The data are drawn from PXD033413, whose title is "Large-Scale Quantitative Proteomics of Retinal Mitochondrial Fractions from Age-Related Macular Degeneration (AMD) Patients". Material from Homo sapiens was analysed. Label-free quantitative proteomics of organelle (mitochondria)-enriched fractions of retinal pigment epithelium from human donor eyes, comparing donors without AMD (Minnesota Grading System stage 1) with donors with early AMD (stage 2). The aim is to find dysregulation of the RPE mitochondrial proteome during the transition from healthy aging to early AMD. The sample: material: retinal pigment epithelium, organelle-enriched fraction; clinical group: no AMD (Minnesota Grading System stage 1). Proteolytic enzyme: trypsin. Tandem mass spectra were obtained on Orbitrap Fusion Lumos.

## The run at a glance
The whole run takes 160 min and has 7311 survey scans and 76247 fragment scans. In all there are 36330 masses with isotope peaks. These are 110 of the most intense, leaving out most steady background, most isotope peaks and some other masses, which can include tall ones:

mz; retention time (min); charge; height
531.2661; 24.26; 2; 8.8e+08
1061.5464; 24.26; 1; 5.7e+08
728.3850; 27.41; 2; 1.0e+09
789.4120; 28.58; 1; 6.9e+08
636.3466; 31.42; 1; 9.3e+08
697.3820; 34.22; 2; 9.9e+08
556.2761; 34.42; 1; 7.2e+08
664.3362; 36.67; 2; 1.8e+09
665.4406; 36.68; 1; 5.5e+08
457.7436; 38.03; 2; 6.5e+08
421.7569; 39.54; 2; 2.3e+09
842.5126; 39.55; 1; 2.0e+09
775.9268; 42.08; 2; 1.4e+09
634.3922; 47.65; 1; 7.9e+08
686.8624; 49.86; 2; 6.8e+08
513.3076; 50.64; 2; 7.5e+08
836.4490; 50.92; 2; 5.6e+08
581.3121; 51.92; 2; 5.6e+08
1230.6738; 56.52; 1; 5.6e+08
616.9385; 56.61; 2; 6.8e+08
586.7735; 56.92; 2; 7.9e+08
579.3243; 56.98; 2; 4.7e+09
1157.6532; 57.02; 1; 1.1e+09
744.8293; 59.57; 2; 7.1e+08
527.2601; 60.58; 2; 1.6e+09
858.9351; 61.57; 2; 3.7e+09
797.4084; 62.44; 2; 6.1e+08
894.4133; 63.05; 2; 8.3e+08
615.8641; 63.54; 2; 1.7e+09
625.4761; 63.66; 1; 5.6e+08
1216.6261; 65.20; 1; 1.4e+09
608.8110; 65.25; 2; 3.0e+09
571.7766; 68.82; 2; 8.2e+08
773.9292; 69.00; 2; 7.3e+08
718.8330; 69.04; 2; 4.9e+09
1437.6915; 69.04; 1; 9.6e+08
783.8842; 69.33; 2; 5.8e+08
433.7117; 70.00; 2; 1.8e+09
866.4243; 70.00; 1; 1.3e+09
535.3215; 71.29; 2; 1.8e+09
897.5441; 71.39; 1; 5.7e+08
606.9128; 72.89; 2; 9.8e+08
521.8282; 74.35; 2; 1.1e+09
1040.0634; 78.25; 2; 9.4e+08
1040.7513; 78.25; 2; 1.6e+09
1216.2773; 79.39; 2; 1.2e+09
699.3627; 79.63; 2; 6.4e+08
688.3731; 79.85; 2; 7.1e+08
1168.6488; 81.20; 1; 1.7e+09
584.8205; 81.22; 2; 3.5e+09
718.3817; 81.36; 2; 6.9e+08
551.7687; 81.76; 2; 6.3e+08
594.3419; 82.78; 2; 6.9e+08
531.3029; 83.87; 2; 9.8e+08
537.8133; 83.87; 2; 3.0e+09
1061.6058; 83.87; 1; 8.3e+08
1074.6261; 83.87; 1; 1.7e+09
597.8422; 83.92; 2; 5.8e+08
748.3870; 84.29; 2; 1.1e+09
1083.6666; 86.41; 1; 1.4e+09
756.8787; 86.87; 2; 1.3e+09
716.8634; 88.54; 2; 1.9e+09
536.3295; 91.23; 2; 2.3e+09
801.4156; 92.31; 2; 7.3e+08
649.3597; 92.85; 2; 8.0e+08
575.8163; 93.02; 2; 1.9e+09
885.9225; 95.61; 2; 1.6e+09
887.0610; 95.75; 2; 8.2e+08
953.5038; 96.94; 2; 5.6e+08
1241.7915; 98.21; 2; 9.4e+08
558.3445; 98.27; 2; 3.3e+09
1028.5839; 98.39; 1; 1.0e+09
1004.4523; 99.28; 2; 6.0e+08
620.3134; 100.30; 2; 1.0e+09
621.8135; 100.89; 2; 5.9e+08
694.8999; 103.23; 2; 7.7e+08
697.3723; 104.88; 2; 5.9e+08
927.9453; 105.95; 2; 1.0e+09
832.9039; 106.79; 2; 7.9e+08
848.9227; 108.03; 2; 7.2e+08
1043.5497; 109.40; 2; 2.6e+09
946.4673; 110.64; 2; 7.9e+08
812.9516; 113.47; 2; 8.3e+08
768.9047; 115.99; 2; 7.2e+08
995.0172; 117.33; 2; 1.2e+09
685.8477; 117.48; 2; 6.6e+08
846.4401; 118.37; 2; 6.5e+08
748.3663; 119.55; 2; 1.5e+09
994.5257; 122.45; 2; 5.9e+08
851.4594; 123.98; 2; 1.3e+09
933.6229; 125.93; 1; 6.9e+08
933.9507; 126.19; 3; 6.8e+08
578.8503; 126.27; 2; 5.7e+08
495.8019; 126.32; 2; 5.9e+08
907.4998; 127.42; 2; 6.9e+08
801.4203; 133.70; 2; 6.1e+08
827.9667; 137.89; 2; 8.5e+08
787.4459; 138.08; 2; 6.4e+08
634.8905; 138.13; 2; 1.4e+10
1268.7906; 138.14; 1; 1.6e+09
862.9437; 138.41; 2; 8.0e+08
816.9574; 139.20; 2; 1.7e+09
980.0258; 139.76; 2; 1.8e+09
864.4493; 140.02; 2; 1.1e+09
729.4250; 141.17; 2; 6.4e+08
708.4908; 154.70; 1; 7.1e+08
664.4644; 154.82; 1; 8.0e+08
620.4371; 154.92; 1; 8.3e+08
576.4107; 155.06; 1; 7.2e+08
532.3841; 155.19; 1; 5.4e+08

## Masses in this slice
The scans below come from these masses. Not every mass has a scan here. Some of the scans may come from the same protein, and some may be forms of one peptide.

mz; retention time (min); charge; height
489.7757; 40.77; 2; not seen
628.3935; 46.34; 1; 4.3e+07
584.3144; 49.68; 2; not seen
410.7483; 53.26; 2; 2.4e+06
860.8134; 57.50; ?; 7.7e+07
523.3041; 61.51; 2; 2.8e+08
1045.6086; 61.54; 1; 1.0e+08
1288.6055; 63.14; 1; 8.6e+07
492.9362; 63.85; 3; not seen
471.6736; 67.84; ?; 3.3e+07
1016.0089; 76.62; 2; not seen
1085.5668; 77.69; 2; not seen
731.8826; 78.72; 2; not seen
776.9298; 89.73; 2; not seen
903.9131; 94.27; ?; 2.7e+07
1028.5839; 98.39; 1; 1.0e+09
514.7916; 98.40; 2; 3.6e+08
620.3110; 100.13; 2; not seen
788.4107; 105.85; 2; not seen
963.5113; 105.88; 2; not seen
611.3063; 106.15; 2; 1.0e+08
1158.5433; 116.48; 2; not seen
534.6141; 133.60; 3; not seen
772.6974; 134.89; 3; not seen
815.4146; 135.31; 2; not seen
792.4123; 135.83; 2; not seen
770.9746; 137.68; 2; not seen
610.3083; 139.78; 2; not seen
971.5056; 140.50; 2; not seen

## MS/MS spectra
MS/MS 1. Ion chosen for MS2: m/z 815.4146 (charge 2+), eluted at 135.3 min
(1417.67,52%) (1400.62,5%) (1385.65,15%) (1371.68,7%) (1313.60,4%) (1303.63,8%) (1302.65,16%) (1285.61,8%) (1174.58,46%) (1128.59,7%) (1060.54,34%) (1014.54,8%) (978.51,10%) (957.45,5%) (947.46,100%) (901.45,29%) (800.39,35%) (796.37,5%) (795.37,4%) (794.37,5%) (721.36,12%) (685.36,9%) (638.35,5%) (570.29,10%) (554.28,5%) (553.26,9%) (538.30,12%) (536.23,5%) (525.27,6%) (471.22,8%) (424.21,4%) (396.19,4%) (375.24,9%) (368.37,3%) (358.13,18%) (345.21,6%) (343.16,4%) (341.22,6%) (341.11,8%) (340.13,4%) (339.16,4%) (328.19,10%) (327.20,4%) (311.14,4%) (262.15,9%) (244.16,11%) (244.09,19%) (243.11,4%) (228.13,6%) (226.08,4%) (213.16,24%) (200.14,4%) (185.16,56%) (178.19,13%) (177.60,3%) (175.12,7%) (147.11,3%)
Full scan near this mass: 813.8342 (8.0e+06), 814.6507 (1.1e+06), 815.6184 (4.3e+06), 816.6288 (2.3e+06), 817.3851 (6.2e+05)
Labelled peaks: y7 = 947.46; a2 = 185.16; y11 = 1417.67; y9 = 1174.58; y6 = 800.39; y8 = 1060.54; b2 = 213.16; DQ internal = 244.09; DQN internal = 358.13; y10 = 1302.65; y4 = 538.30; b3 = 328.19; b5 = 570.29; y3 = 375.24; y2 = 262.15; b5-NH3 = 553.26; y5 = 685.36; DQNI internal = 471.22; y10-NH3 = 1285.61; y1 = 175.12; NI internal = 228.13; FY internal = 311.14; QN internal = 243.11; NI-CO internal = 200.14; VDQ internal = 343.16
Best candidate: LVDQNIFS(+27.99)FYLSR
Conf.: 0.90

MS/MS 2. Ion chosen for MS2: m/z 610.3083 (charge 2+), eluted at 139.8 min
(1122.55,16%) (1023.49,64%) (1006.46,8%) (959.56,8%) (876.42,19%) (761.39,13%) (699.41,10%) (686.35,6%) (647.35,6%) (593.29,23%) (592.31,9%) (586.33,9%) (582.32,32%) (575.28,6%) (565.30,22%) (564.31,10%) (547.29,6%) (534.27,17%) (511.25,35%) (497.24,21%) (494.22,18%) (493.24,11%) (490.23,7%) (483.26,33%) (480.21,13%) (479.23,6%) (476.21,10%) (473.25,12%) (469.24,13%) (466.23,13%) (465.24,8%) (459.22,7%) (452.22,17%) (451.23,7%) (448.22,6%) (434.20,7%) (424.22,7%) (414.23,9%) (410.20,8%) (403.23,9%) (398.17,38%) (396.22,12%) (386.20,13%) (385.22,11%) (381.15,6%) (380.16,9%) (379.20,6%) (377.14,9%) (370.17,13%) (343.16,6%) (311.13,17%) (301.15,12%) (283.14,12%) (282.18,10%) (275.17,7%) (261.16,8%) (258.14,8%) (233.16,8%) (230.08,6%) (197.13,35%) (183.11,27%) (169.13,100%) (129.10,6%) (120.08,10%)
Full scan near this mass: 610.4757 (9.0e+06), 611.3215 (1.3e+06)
Labelled peaks: a2 = 169.13; y8 = 1023.49; b2 = 197.13; y7 = 876.42; y4 = 534.27; y9 = 1122.55; y6 = 761.39; y3-NH3 = 386.20; y3-H2O = 385.22; VFDN internal = 476.21; imm F = 120.08; FDN internal = 377.14; y3 = 403.23; y8-NH3 = 1006.46; y2-NH3 = 258.14; FDNL internal = 490.23; b4 = 459.22; y2 = 275.17; b6 = 686.35; y1-H2O = 129.10; y5 = 647.35; DNL internal = 343.16
Best candidate: PVFDNLMQQK
Conf.: 0.99

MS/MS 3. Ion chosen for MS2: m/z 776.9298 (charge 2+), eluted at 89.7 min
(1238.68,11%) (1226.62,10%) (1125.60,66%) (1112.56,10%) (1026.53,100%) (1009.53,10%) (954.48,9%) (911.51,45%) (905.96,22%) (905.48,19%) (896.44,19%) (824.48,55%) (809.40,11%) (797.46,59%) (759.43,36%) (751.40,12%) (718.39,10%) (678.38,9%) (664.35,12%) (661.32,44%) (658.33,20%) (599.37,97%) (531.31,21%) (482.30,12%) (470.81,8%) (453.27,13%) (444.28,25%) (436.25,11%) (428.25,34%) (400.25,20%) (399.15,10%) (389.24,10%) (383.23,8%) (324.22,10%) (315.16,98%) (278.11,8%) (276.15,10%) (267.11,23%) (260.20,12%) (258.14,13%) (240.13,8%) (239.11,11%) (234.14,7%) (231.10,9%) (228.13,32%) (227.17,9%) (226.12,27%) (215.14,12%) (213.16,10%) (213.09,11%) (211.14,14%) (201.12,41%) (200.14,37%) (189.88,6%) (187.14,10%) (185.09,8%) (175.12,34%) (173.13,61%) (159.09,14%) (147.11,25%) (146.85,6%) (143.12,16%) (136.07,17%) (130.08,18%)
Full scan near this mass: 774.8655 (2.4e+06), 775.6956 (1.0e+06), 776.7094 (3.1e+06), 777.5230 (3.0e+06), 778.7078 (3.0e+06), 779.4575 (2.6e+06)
Labelled peaks: y9 = 1026.53; b3 = 315.16; y5 = 599.37; y10 = 1125.60; a2 = 173.13; y7 = 824.48; y8 = 911.51; b2 = 201.12; LN-CO internal = 200.14; b4 = 428.25; LN internal = 228.13; PQ internal = 226.12; y1 = 147.11; a4 = 400.25; y1-NH3 = 130.08; PL internal = 211.14; y2-H2O = 258.14; y11 = 1238.68; PQPL internal = 436.25; PLL internal = 324.22; y3 = 389.24; y2 = 276.15; b9 = 954.48; LL internal = 227.17; SP internal = 185.09
Best candidate: SLNLVDSPQPLLEK
Conf.: 0.99

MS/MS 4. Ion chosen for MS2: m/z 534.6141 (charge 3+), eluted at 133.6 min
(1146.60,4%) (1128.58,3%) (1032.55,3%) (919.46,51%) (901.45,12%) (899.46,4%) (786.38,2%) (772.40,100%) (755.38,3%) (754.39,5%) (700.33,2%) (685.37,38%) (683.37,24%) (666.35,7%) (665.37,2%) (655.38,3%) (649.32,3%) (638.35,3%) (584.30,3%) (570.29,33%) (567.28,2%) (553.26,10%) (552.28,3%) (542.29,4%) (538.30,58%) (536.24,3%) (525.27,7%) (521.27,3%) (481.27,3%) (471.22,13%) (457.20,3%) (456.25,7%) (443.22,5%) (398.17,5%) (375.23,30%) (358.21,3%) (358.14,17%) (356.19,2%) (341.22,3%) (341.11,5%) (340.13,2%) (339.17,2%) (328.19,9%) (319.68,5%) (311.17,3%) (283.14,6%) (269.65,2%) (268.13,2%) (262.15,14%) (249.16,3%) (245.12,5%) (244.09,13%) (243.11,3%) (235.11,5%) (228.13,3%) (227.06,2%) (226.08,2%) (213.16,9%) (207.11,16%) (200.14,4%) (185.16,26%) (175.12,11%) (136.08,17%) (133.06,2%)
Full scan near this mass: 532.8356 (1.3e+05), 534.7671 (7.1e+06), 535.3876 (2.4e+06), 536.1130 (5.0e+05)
Against scan 1, the neutral mass is about 27.99 Da lighter. Recurring here: scan 1's b2, b3, b5, y1, y2, y3, y4 and y5. Shifted by that mass: that scan's y6 to 772.40, y7 to 919.46, y8 to 1032.55, y9 to 1146.60.
Labelled peaks: y6 = 772.40; y4 = 538.30; y7 = 919.46; y5 = 685.37; b5 = 570.29; y3 = 375.23; a2 = 185.16; b6 = 683.37; DQN internal = 358.14; imm Y = 136.08; FS-CO internal = 207.11; y2 = 262.15; DQ internal = 244.09; DQNI internal = 471.22; y7-H2O = 901.45; y1 = 175.12; b5-NH3 = 553.26; b2 = 213.16; b3 = 328.19; b6-NH3 = 666.35; b4 = 456.25; FS internal = 235.11; y2-NH3 = 245.12; y6-H2O = 754.39; SFY internal = 398.17; a5 = 542.29; NI-CO internal = 200.14; y9 = 1146.60; b8-H2O = 899.46; a6 = 655.38; y3-NH3 = 358.21; y9-H2O = 1128.58; VDQN internal = 457.20; y4-NH3 = 521.27; y8 = 1032.55; QN internal = 243.11; NI internal = 228.13; b5-H2O = 552.28; b6-H2O = 665.37; y4(2+) = 269.65; QNI internal = 356.19
Best candidate: LVDQNIFSFYLSR
Conf.: 0.99

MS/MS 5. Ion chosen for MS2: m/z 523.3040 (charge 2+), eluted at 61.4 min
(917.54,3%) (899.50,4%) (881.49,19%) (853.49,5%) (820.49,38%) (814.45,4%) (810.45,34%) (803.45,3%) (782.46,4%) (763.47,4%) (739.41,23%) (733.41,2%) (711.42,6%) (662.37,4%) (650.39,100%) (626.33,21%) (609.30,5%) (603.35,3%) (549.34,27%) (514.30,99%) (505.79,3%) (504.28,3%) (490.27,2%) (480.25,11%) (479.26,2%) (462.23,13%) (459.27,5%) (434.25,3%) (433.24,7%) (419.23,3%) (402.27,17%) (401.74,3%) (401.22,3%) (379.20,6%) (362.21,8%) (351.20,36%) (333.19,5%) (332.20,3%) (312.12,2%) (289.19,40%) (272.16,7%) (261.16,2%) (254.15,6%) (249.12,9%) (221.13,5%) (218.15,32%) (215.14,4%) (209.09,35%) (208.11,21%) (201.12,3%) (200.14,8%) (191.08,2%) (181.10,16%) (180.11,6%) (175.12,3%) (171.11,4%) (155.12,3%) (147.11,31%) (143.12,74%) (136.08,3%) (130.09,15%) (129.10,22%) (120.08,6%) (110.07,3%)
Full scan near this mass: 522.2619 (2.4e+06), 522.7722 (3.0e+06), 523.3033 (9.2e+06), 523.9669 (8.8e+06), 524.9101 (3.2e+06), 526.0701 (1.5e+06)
Labelled peaks: y6 = 650.39; prec-H2O(2+) = 514.30; GI-CO internal = 143.12; y3 = 289.19; y8 = 820.49; b2-NH3 = 209.09; b8-H2O = 810.45; y2 = 218.15; y1 = 147.11; y5 = 549.34; b7-H2O = 739.41; y1-H2O = 129.10; b6-H2O = 626.33; b2-H2O = 208.11; b9-H2O = 881.49; y4 = 402.27; y1-NH3 = 130.09; b5-NH3 = 480.25; TF internal = 249.12; ITF internal = 362.21; y2-H2O = 200.14; y3-NH3 = 272.16; TFIA internal = 433.24; b4-NH3 = 379.20; imm F = 120.08; y9(2+) = 459.27; TF-CO internal = 221.13; y7 = 763.47; GI internal = 171.11; IT internal = 215.14; b9 = 899.50; y8-H2O(2+) = 401.74; GITF internal = 419.23; FIA internal = 332.20; y2-NH3 = 201.12; y9 = 917.54; b5-H2O = 479.26; FI internal = 261.16
Best candidate: QPGITFIAAK
Conf.: 0.99

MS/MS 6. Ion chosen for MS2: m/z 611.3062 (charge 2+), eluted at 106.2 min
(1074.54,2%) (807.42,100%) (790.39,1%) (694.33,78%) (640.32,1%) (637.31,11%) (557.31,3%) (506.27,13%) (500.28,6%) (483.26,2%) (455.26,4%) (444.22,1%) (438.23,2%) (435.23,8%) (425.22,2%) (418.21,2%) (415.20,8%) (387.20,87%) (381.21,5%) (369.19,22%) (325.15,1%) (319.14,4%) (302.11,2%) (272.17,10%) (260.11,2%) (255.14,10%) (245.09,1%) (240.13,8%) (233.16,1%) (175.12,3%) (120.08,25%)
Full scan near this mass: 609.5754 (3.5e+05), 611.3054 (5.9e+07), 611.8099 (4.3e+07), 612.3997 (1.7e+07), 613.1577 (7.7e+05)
Labelled peaks: y7 = 807.42; a4 = 387.20; y6 = 694.33; imm F = 120.08; y4 = 506.27; y5 = 637.31; y2 = 272.17; y2-NH3 = 255.14; y3 = 435.23; b4 = 415.20; D(-18.01)GIL internal = 381.21; y1 = 175.12; b3 = 302.11; GMA internal = 260.11; y3-NH3 = 418.21; y10 = 1074.54; b2 = 245.09; y7-NH3 = 790.39
Best candidate: FD(-18.01)GILGMAYPR
Conf.: 0.90

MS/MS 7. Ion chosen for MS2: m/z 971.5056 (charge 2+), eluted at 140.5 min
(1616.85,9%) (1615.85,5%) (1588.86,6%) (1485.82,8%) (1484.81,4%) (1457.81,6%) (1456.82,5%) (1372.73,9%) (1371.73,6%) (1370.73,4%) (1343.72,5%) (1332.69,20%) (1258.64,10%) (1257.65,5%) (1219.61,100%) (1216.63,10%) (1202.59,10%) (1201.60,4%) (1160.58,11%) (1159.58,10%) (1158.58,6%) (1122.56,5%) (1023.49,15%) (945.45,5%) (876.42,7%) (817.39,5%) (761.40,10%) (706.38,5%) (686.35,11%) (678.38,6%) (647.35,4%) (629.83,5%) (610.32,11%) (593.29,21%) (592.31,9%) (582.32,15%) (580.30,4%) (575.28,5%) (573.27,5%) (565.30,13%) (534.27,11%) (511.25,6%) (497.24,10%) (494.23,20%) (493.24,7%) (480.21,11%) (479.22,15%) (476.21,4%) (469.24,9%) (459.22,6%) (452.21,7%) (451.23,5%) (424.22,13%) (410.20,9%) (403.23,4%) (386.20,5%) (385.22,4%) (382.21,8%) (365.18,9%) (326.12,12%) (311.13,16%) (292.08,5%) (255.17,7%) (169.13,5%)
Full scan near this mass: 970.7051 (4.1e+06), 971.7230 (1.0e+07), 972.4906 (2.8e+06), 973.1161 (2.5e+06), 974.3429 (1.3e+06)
Labelled peaks: y10 = 1219.61; b6-NH3 = 593.29; b5-NH3 = 494.23; y11 = 1332.69; VN(-17.03)N internal = 311.13; a6 = 582.32; y8 = 1023.49; N(-17.03)NVL internal = 424.22; PVFDNL internal = 686.35; y4 = 534.27; b6 = 610.32; y6 = 761.40; y10-NH3 = 1202.59; b6-H2O = 592.31; VN(-17.03)NV internal = 410.20; b5-H2O = 493.24; y7 = 876.42; b5 = 511.25; PVFD internal = 459.22; b7-NH3 = 706.38; y3-NH3 = 386.20; y9 = 1122.56; PVFDN internal = 573.27; VFDN internal = 476.21; y5 = 647.35; y10-H2O = 1201.60; y3 = 403.23; y3-H2O = 385.22
Best candidate: ISVN(-17.03)NVLPVFDNLMQQK
Conf.: 0.35
Lower-ranked matches: ISVNN(-17.03)VLPVFDNLMQQK (confidence 0.35); something else (confidence 0.30)
These differ only in where the modification sits.

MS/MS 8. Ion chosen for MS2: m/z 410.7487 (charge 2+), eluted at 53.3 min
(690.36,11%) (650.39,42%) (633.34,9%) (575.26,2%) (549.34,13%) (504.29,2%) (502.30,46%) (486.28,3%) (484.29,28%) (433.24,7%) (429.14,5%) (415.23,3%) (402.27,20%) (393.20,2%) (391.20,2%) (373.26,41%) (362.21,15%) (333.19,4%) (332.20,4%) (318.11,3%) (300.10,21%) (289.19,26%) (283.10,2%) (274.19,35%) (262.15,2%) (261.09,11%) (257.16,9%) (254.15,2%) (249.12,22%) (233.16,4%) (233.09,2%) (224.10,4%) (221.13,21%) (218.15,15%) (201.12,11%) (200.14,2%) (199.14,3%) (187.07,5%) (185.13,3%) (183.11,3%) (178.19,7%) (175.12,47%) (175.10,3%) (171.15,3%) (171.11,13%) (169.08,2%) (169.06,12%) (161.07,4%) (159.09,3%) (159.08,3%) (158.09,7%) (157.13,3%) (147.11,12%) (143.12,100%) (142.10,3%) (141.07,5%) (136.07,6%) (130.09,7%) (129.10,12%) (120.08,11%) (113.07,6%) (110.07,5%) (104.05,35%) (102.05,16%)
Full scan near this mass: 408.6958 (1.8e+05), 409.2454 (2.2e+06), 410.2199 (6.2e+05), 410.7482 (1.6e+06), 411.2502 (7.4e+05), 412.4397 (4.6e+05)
Against scan 5, the neutral mass is about 225.11 Da lighter. Recurring here: scan 5's y1, y2, y3, y4, y5 and y6.
Labelled peaks: a2 = 143.12; y6 = 650.39; y3 = 289.19; y4 = 402.27; y2 = 218.15; ITF internal = 362.21; y5 = 549.34; b2 = 171.11; y1-H2O = 129.10; y1 = 147.11; y2-NH3 = 201.12; imm F = 120.08; TFIA internal = 433.24; y1-NH3 = 130.09; FIA internal = 332.20; y2-H2O = 200.14; b3-H2O = 254.15
Best candidate: GITFIAAK
Conf.: 0.99

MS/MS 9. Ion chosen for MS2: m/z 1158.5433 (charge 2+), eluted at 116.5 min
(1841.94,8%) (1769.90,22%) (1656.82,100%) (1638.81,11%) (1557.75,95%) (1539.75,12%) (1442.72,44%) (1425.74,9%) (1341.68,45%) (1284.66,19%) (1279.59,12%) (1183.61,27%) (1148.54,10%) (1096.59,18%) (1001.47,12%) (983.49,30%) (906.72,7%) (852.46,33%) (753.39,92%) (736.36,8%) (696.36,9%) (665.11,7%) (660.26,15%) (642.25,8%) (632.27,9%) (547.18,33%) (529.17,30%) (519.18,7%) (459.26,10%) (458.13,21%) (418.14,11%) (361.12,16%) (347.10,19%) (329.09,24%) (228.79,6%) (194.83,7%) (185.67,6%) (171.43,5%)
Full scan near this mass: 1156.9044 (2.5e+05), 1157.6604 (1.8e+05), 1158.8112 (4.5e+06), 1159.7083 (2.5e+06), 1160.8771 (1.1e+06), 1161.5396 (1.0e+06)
Labelled peaks: y16 = 1656.82; y15 = 1557.75; y7 = 753.39; y13 = 1341.68; y14 = 1442.72; y8 = 852.46; b5 = 547.18; b5-H2O = 529.17; y9 = 983.49; y11 = 1183.61; b3-H2O = 329.09; y17 = 1769.90; b4-H2O = 458.13; b3 = 347.10; y12 = 1284.66; y10 = 1096.59; C(+57.02)EA internal = 361.12; b6 = 660.26; y15-H2O = 1539.75; y16-H2O = 1638.81; GC(+57.02)EA internal = 418.14; a6 = 632.27; y6 = 696.36; y7-NH3 = 736.36; b6-H2O = 642.25; a5 = 519.18
Best candidate: EGC(+57.02)EAIVDTGTSLMVGPVD(-18.01)EVR
Conf.: 0.75
Lower-ranked matches: EGC(+57.02)EAIVDTGTSLMVGPVDE(-18.01)VR (confidence 0.05); something else (confidence 0.20)
These differ only in where the modification sits.

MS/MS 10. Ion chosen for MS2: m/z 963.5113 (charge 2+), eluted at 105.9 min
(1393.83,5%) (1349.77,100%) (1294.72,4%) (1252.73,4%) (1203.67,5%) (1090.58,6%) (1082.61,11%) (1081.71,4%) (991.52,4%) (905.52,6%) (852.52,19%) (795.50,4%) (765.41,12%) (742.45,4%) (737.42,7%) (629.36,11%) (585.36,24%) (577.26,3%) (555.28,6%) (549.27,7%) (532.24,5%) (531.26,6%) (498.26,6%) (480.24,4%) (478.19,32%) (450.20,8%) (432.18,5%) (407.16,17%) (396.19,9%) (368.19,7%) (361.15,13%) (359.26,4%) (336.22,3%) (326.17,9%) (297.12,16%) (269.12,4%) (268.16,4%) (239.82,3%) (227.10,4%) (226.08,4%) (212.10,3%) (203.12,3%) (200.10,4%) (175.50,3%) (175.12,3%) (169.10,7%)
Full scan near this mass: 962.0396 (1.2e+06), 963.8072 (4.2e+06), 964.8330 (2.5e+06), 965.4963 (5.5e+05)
Labelled peaks: y13 = 1349.77; b4 = 478.19; y5 = 585.36; y8 = 852.52; b3 = 407.16; y10 = 1082.61; PEV internal = 326.17; a4 = 450.20; a5 = 549.27; PA internal = 169.10; PAVTEG internal = 555.28; PAVTE internal = 498.26; AVP internal = 268.16; y7 = 795.50; QA internal = 200.10; PE internal = 227.10; y3 = 359.26; b5 = 577.26
Best candidate: (+27.99)-YSQAVPAVTEGPIPEVLK
Conf.: 0.65
Lower-ranked matches: YS(+27.99)QAVPAVTEGPIPEVLK (confidence 0.25)
These differ only in where the modification sits.

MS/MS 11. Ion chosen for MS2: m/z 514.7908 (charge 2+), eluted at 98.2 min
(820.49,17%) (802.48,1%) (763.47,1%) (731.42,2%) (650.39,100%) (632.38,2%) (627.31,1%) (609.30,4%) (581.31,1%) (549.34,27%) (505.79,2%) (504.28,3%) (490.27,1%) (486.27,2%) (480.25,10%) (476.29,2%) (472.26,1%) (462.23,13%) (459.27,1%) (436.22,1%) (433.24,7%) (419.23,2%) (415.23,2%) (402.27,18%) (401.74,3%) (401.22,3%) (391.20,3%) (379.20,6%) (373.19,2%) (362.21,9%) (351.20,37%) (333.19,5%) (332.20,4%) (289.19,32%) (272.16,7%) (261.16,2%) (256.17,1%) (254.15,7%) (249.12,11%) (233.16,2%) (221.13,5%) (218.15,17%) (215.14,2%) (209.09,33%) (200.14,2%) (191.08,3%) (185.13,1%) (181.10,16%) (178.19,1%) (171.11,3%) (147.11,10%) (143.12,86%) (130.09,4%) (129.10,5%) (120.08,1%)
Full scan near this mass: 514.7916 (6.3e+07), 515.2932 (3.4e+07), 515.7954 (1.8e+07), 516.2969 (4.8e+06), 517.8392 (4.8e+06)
Relative to scan 5, this peptide measures about 17.03 Da lighter. Shared peaks include scan 5's y1, y2, y3, y4, y5, y6, y7 and y8.
Labelled peaks: y6 = 650.39; GI-CO internal = 143.12; a4 = 351.20; b2 = 209.09; y3 = 289.19; y5 = 549.34; y4 = 402.27; y8 = 820.49; y2 = 218.15; a2 = 181.10; b5-H2O = 462.23; TF internal = 249.12; y1 = 147.11; b5 = 480.25; ITF internal = 362.21; y3-NH3 = 272.16; TFIA internal = 433.24; b4 = 379.20; y1-H2O = 129.10; TF-CO internal = 221.13; y1-NH3 = 130.09; FIA internal = 332.20; b6-H2O = 609.30; y8-H2O(2+) = 401.74; GI internal = 171.11; b2-H2O = 191.08; FI internal = 261.16; y2-H2O = 200.14; y6-H2O = 632.38; GITF internal = 419.23; prec-H2O(2+) = 505.79; IT internal = 215.14; FI-CO internal = 233.16; y7 = 763.47; y8-H2O = 802.48; imm F = 120.08; IAA internal = 256.17; IA internal = 185.13; b6 = 627.31
Best candidate: (-17.03)-QPGITFIAAK
Conf.: 0.99

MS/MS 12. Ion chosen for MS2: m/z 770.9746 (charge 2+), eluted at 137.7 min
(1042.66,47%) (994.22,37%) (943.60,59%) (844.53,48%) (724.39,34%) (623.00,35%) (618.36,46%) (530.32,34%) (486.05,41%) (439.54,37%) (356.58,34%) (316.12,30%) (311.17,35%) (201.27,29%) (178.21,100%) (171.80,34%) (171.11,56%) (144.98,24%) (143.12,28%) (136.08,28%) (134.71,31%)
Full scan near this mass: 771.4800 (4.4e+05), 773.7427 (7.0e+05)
Labelled peaks: y9 = 943.60; b2 = 171.11; y8 = 844.53; y10 = 1042.66; y6 = 618.36; a2 = 143.12
Best candidate: VAVASAVVLLGPVAFK
Conf.: 0.90

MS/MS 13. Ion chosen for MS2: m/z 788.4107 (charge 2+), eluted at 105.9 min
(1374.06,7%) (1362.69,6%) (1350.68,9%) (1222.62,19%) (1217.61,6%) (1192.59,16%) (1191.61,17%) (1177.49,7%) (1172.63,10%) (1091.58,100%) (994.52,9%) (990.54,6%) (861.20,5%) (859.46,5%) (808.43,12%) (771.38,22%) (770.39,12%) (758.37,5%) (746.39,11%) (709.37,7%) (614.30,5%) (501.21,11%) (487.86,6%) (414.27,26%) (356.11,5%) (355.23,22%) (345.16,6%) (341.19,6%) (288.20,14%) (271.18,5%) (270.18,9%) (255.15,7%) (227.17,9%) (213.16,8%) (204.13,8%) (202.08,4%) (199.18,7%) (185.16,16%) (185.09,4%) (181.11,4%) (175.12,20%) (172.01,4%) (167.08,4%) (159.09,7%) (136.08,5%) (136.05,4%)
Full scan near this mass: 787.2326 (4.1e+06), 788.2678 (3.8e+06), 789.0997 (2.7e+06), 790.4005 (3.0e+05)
Labelled peaks: nothing assigned
Best candidate: no reliable match
Part of the spectrum fits: LLQMPSVVNYSGLR, charge 2, m/z 788.93; its peaks: y1 = 175.12; b2 = 227.17; y2 = 288.20; b3 = 355.23; y6 = 709.37; y7 = 808.43; y10 = 1091.58; y12 = 1350.68

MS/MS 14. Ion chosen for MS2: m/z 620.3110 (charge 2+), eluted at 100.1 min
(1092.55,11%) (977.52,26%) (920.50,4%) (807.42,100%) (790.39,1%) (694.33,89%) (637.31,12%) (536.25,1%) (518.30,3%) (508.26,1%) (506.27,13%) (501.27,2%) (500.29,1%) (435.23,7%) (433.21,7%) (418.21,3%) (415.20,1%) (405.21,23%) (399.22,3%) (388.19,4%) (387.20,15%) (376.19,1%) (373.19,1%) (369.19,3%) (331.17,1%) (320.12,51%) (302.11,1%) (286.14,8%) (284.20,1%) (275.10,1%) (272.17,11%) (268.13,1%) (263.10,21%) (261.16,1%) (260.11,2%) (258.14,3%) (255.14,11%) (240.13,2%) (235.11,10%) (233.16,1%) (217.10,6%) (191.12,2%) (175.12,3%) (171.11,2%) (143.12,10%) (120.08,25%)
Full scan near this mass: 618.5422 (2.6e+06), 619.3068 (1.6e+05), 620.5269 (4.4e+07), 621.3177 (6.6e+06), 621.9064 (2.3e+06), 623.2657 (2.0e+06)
Compared with scan 6, the neutral mass is about 18.01 Da heavier. The peaks in common include scan 6's y1, y2, y3, y4, y5, y6 and y7. Moved by the same mass: that scan's b2 to 263.10, b3 to 320.12, b4 to 433.21, y10 to 1092.55.
Labelled peaks: y7 = 807.42; y6 = 694.33; b3 = 320.12; y9 = 977.52; imm F = 120.08; a4 = 405.21; b2 = 263.10; y4 = 506.27; y5 = 637.31; y2-NH3 = 255.14; y10 = 1092.55; y2 = 272.17; a2 = 235.11; GI-CO internal = 143.12; DGI internal = 286.14; b4 = 433.21; y3 = 435.23; y8 = 920.50; y1 = 175.12; y3-NH3 = 418.21; DGIL internal = 399.22; GI internal = 171.11; GMA internal = 260.11; GIL internal = 284.20; LGMA internal = 373.19; b4-H2O = 415.20; y7-NH3 = 790.39; b3-H2O = 302.11
Best candidate: FDGILGMAYPR
Conf.: 0.99

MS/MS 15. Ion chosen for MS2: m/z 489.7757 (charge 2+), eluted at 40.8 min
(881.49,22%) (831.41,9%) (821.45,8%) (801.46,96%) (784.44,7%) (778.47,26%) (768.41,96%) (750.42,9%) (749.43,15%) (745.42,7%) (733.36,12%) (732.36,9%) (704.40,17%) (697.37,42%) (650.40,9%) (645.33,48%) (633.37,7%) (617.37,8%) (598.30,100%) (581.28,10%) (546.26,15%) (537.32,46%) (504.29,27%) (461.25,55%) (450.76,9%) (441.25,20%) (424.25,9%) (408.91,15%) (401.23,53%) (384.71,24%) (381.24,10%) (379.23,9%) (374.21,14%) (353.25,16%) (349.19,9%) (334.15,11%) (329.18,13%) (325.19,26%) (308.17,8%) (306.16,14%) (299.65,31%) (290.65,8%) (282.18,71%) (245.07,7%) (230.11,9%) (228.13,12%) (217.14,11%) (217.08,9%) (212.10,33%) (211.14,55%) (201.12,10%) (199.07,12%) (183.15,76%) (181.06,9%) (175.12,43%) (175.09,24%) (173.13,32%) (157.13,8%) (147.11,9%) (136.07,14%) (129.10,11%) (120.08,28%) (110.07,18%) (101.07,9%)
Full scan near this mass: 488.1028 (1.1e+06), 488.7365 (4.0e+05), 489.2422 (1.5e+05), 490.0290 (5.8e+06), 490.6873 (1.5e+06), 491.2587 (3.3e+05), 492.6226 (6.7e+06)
Labelled peaks: y6 = 598.30; y8 = 768.41; a2 = 183.15; b3 = 282.18; b2 = 211.14; y5 = 461.25; y1 = 175.12; y7 = 697.37; y6(2+) = 299.65; y8(2+) = 384.71; y9 = 881.49; y9(2+) = 441.25; imm H = 110.07; y4 = 374.21; y7(2+) = 349.19; y6-H2O(2+) = 290.65; AVH internal = 308.17
Best candidate: PLAVHSGAAR
Conf.: 0.99

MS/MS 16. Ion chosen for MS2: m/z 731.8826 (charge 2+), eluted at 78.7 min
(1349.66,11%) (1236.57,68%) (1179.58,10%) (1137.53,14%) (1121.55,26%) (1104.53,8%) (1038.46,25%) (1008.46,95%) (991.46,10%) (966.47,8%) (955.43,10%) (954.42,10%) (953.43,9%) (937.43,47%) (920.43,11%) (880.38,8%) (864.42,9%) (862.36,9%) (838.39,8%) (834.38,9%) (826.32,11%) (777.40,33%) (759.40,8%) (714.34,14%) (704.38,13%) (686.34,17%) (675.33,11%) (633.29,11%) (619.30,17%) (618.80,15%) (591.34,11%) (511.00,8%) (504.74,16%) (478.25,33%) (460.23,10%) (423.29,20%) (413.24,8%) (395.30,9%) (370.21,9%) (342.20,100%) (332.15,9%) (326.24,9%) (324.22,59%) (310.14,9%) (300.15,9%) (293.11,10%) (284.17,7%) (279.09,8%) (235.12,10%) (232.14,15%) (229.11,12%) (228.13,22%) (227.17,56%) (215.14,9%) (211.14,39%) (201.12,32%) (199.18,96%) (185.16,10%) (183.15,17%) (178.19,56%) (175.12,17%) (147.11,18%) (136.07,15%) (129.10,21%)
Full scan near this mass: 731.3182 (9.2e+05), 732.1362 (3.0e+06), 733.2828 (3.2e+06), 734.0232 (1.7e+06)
Labelled peaks: b3 = 342.20; a2 = 199.18; y7 = 1008.46; y9 = 1236.57; b2 = 227.17; y6 = 937.43; y3 = 478.25; LD-CO internal = 201.12; y8 = 1121.55; y1-H2O = 129.10; y1 = 147.11; y9(2+) M+1 = 619.30; b6 = 686.34; y7(2+) = 504.74; y9(2+) = 618.80; LD internal = 229.11; y10(2+) = 675.33; y10 = 1349.66; b9 = 1179.58; y3-H2O = 460.23; DIA internal = 300.15; LDIA internal = 413.24; y8-NH3 = 1104.53; y2 = 284.17
Best candidate: LLDIAC(+57.02)WIH(+57.02)HK
Conf.: 0.90

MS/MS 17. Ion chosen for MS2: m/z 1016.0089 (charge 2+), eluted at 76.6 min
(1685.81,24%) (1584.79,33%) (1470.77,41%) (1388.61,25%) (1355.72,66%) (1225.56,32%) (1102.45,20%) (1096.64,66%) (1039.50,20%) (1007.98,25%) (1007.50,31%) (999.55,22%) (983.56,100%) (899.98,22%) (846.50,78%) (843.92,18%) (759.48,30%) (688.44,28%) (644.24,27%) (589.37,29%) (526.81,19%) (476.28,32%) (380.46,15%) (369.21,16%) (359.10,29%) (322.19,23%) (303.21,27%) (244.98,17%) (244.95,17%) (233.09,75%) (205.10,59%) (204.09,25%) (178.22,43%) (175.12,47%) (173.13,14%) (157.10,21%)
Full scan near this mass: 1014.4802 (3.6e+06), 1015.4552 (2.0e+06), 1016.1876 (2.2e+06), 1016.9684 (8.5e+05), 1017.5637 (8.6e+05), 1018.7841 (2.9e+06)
Labelled peaks: y9 = 983.56; y8 = 846.50; b2 = 233.09; y10 = 1096.64; y13 = 1355.72; a2 = 205.10; y1 = 175.12; y14 = 1470.77; y15 = 1584.79; y4 = 476.28; prec-NH3(2+) = 1007.50; y7 = 759.48; y5 = 589.37; y6 = 688.44; y16 = 1685.81; y17(2+) = 899.98
Best candidate: TMLTNDGSDIHSAVLSTIR
Conf.: 0.99

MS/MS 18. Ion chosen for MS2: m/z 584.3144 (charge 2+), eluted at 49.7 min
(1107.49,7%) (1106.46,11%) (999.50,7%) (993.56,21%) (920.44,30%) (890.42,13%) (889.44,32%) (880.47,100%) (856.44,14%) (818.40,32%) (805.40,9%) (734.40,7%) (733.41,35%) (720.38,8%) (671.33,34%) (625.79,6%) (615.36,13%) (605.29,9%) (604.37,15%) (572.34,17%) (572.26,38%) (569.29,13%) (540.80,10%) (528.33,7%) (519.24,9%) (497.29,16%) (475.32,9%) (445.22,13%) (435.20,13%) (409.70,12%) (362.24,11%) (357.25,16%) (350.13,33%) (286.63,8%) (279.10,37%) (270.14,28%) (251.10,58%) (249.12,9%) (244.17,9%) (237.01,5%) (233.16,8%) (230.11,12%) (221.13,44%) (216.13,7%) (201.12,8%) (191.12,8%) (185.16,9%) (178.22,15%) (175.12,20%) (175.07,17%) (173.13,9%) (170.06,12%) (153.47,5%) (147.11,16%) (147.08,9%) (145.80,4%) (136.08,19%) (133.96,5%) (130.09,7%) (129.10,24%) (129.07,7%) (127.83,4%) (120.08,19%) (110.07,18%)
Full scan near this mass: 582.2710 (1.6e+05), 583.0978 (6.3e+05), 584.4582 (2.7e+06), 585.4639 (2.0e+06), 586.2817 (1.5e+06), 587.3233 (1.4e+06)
Labelled peaks: y7 = 880.47; y6 = 733.41; b3-H2O = 270.14; y1-H2O = 129.10; y8 = 993.56; imm F = 120.08; b2 = 175.07; y1 = 147.11; y8(2+) = 497.29; y5 = 604.37; y3 = 362.24; y9(2+) = 540.80; y4 = 475.32; a2 = 147.08; IFEE internal = 519.24; y1-NH3 = 130.09
Best candidate: SSIFEEISKK
Conf.: 0.99

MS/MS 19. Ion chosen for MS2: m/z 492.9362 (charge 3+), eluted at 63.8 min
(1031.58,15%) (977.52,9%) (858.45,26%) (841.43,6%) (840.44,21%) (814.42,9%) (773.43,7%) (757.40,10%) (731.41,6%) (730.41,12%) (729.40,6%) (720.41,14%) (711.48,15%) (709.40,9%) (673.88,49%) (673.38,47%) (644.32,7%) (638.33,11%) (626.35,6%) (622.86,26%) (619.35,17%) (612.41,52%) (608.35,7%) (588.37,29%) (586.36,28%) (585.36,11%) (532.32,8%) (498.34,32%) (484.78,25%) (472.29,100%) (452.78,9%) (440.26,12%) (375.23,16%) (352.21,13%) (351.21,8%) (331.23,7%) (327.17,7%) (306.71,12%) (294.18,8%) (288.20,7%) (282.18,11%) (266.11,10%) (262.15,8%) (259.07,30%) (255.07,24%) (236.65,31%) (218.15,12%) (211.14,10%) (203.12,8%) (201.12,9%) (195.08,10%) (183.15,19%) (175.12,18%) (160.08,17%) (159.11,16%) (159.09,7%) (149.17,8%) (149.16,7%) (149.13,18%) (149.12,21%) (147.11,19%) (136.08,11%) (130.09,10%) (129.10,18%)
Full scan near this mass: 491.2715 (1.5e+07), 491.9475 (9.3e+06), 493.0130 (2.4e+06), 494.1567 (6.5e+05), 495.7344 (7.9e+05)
Labelled peaks: y4 = 472.29; y12(2+) M+1 = 673.88; y12(2+) = 673.38; y4(2+) = 236.65; y11(2+) = 622.86; b8 = 858.45; b8-H2O = 840.44; y1 = 175.12; y5 = 619.35; y3 = 375.23; y9 = 1031.58; y6 = 720.41; b7 = 757.40; y2 = 262.15; b6 = 644.32
Best candidate: MTGRPTLTFPISR
Conf.: 0.99

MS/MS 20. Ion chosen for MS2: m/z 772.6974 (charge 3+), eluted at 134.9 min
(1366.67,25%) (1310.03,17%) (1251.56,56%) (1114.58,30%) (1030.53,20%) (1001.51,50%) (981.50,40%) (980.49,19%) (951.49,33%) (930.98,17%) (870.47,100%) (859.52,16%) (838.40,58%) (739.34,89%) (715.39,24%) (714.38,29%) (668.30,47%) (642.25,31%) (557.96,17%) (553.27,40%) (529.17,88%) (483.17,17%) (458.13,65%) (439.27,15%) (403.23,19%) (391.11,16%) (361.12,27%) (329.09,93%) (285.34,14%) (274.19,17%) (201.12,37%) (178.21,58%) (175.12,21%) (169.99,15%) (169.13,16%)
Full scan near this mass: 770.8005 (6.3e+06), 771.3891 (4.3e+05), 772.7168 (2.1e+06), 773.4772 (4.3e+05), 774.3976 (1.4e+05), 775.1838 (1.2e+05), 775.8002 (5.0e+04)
Labelled peaks: y8 = 870.47; b3 = 329.09; b5 = 529.17; b4 = 458.13; y9 = 1001.51; SL internal = 201.12; b6 = 642.25; y10 = 1114.58; y6 = 714.38; C(+57.02)EA internal = 361.12; y1 = 175.12; y3 = 403.23; y2 = 274.19
Best candidate: (-18.01)-EGC(+57.02)EAIVDTGTSLMVGPVDEVR
Conf.: 0.70
Lower-ranked matches: something else (confidence 0.30)

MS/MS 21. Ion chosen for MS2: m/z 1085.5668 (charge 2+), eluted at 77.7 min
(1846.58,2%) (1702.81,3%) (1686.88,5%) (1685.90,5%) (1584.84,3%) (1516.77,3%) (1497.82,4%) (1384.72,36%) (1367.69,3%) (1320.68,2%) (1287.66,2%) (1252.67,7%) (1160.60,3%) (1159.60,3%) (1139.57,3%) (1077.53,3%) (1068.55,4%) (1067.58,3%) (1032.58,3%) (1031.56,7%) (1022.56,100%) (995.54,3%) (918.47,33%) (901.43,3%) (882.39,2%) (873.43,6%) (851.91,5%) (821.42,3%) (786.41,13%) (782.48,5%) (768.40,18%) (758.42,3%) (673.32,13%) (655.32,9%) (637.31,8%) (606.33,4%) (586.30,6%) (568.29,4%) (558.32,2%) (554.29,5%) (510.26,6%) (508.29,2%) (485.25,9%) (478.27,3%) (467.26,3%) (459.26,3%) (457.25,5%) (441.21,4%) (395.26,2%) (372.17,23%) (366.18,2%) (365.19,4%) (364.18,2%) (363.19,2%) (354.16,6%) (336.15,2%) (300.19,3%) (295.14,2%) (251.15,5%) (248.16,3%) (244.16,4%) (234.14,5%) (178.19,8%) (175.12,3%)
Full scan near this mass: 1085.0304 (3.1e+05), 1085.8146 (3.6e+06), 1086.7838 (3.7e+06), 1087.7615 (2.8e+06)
Labelled peaks: y12 = 1384.72; y8 = 918.47; b3 = 372.17; b7-H2O = 768.40; b6 = 673.32; b7 = 786.41; b6-H2O = 655.32; b4 = 485.25; b11 = 1252.67; y9 = 1031.56; b3-H2O = 354.16; b5 = 586.30; y2 = 234.14; a4 = 457.25; HL internal = 251.15; PSQQL internal = 554.29; y15 = 1685.90; y13 = 1497.82; b5-H2O = 568.29; y3 = 365.19; y5 = 606.33; PSQQ internal = 441.21; y14 = 1584.84; LPQQ internal = 467.26; y4 = 478.27; y10 M+1 = 1160.60; y12-NH3 = 1367.69; y10 = 1159.60; a7 = 758.42; y8-NH3 = 901.43; b10 = 1139.57; y7 = 821.42; y11 = 1287.66
Best candidate: FSHLTSLPQQLPSQQLMSK
Conf.: 0.99

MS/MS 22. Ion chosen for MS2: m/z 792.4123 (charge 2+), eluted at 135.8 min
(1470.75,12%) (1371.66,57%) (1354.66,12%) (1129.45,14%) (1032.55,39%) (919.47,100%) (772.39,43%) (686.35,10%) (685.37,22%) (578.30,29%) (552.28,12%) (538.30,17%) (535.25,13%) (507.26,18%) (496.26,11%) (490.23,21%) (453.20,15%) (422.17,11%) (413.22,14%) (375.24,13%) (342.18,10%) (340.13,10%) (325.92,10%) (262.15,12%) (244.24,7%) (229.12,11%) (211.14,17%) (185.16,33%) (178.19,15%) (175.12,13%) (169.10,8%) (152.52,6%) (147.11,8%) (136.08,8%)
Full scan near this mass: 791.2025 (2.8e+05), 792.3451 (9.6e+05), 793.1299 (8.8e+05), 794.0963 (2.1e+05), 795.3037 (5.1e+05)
Against scan 4, this peptide measures about 18.01 Da lighter. Recurring here: that scan's y1, y2, y3, y4, y5, y6, y7 and y8. Shifted by that mass: scan 4's b5 to 552.28.
Labelled peaks: y7 = 919.47; y11 = 1371.66; y6 = 772.39; y8 = 1032.55; a2 = 185.16; y5 = 685.37; y4 = 538.30; y1 = 175.12; y3 = 375.24; b5-NH3 = 535.25; y11-NH3 = 1354.66; b5 = 552.28; y12 = 1470.75; y2 = 262.15; D(-18.01)QN internal = 340.13; y11(2+) = 686.35; imm Y = 136.08
Best candidate: LVD(-18.01)QNIFSFYLSR
Conf.: 0.85
Lower-ranked matches: something else (confidence 0.15)

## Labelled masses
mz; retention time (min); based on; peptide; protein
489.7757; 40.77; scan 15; PLAVHSGAAR; PECR
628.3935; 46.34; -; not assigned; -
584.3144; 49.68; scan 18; SSIFEEISKK; SPG11
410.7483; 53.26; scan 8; GITFIAAK; CTSD
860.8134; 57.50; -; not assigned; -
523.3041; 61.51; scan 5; QPGITFIAAK; CTSD
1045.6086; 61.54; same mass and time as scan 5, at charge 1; QPGITFIAAK; CTSD
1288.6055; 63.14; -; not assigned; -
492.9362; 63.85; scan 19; MTGRPTLTFPISR; PHKA2
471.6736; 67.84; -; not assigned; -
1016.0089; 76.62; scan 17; TMLTNDGSDIHSAVLSTIR; PHKA2
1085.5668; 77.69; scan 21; FSHLTSLPQQLPSQQLMSK; LARP1
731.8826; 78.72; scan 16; LLDIAC(+57.02)WIH(+57.02)HK; CTSD
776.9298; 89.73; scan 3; SLNLVDSPQPLLEK; PHKA2
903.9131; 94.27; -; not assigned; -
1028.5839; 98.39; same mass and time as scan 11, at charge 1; (-17.03)-QPGITFIAAK; CTSD
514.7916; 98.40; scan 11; (-17.03)-QPGITFIAAK; CTSD
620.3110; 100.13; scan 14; FDGILGMAYPR; CTSD
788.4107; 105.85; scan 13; not assigned; -
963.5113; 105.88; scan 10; (+27.99)-YSQAVPAVTEGPIPEVLK (site uncertain); CTSD
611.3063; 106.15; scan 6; FD(-18.01)GILGMAYPR; CTSD
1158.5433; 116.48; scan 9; EGC(+57.02)EAIVDTGTSLMVGPVD(-18.01)EVR (site uncertain); CTSD
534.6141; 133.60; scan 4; LVDQNIFSFYLSR; CTSD
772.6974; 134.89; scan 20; (-18.01)-EGC(+57.02)EAIVDTGTSLMVGPVDEVR (uncertain); CTSD, if the peptide is right
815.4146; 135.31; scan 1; LVDQNIFS(+27.99)FYLSR; CTSD
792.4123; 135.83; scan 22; LVD(-18.01)QNIFSFYLSR; CTSD
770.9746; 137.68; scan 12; VAVASAVVLLGPVAFK; MOCS1
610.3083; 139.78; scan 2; PVFDNLMQQK; CTSD
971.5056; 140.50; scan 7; ISVN(-17.03)NVLPVFDNLMQQK (only a guess); CTSD, if the peptide is right

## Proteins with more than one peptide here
- Scans 1, 2, 4, 5, 6, 8, 9, 10, 11, 14, 16 and 22: 8 peptides of Cathepsin D (CTSD, P07339). These scans cover residues 55-72, 112-122, 185-205, 213-235 and 288-309 of its 412 residues. Scans 7 and 20 may belong here too.
- Scans 3, 17 and 19: 3 peptides of Phosphorylase b kinase regulatory subunit alpha, liver isoform (PHKA2, P46019). These scans cover residues 556-587 and 729-742 of its 1235 residues.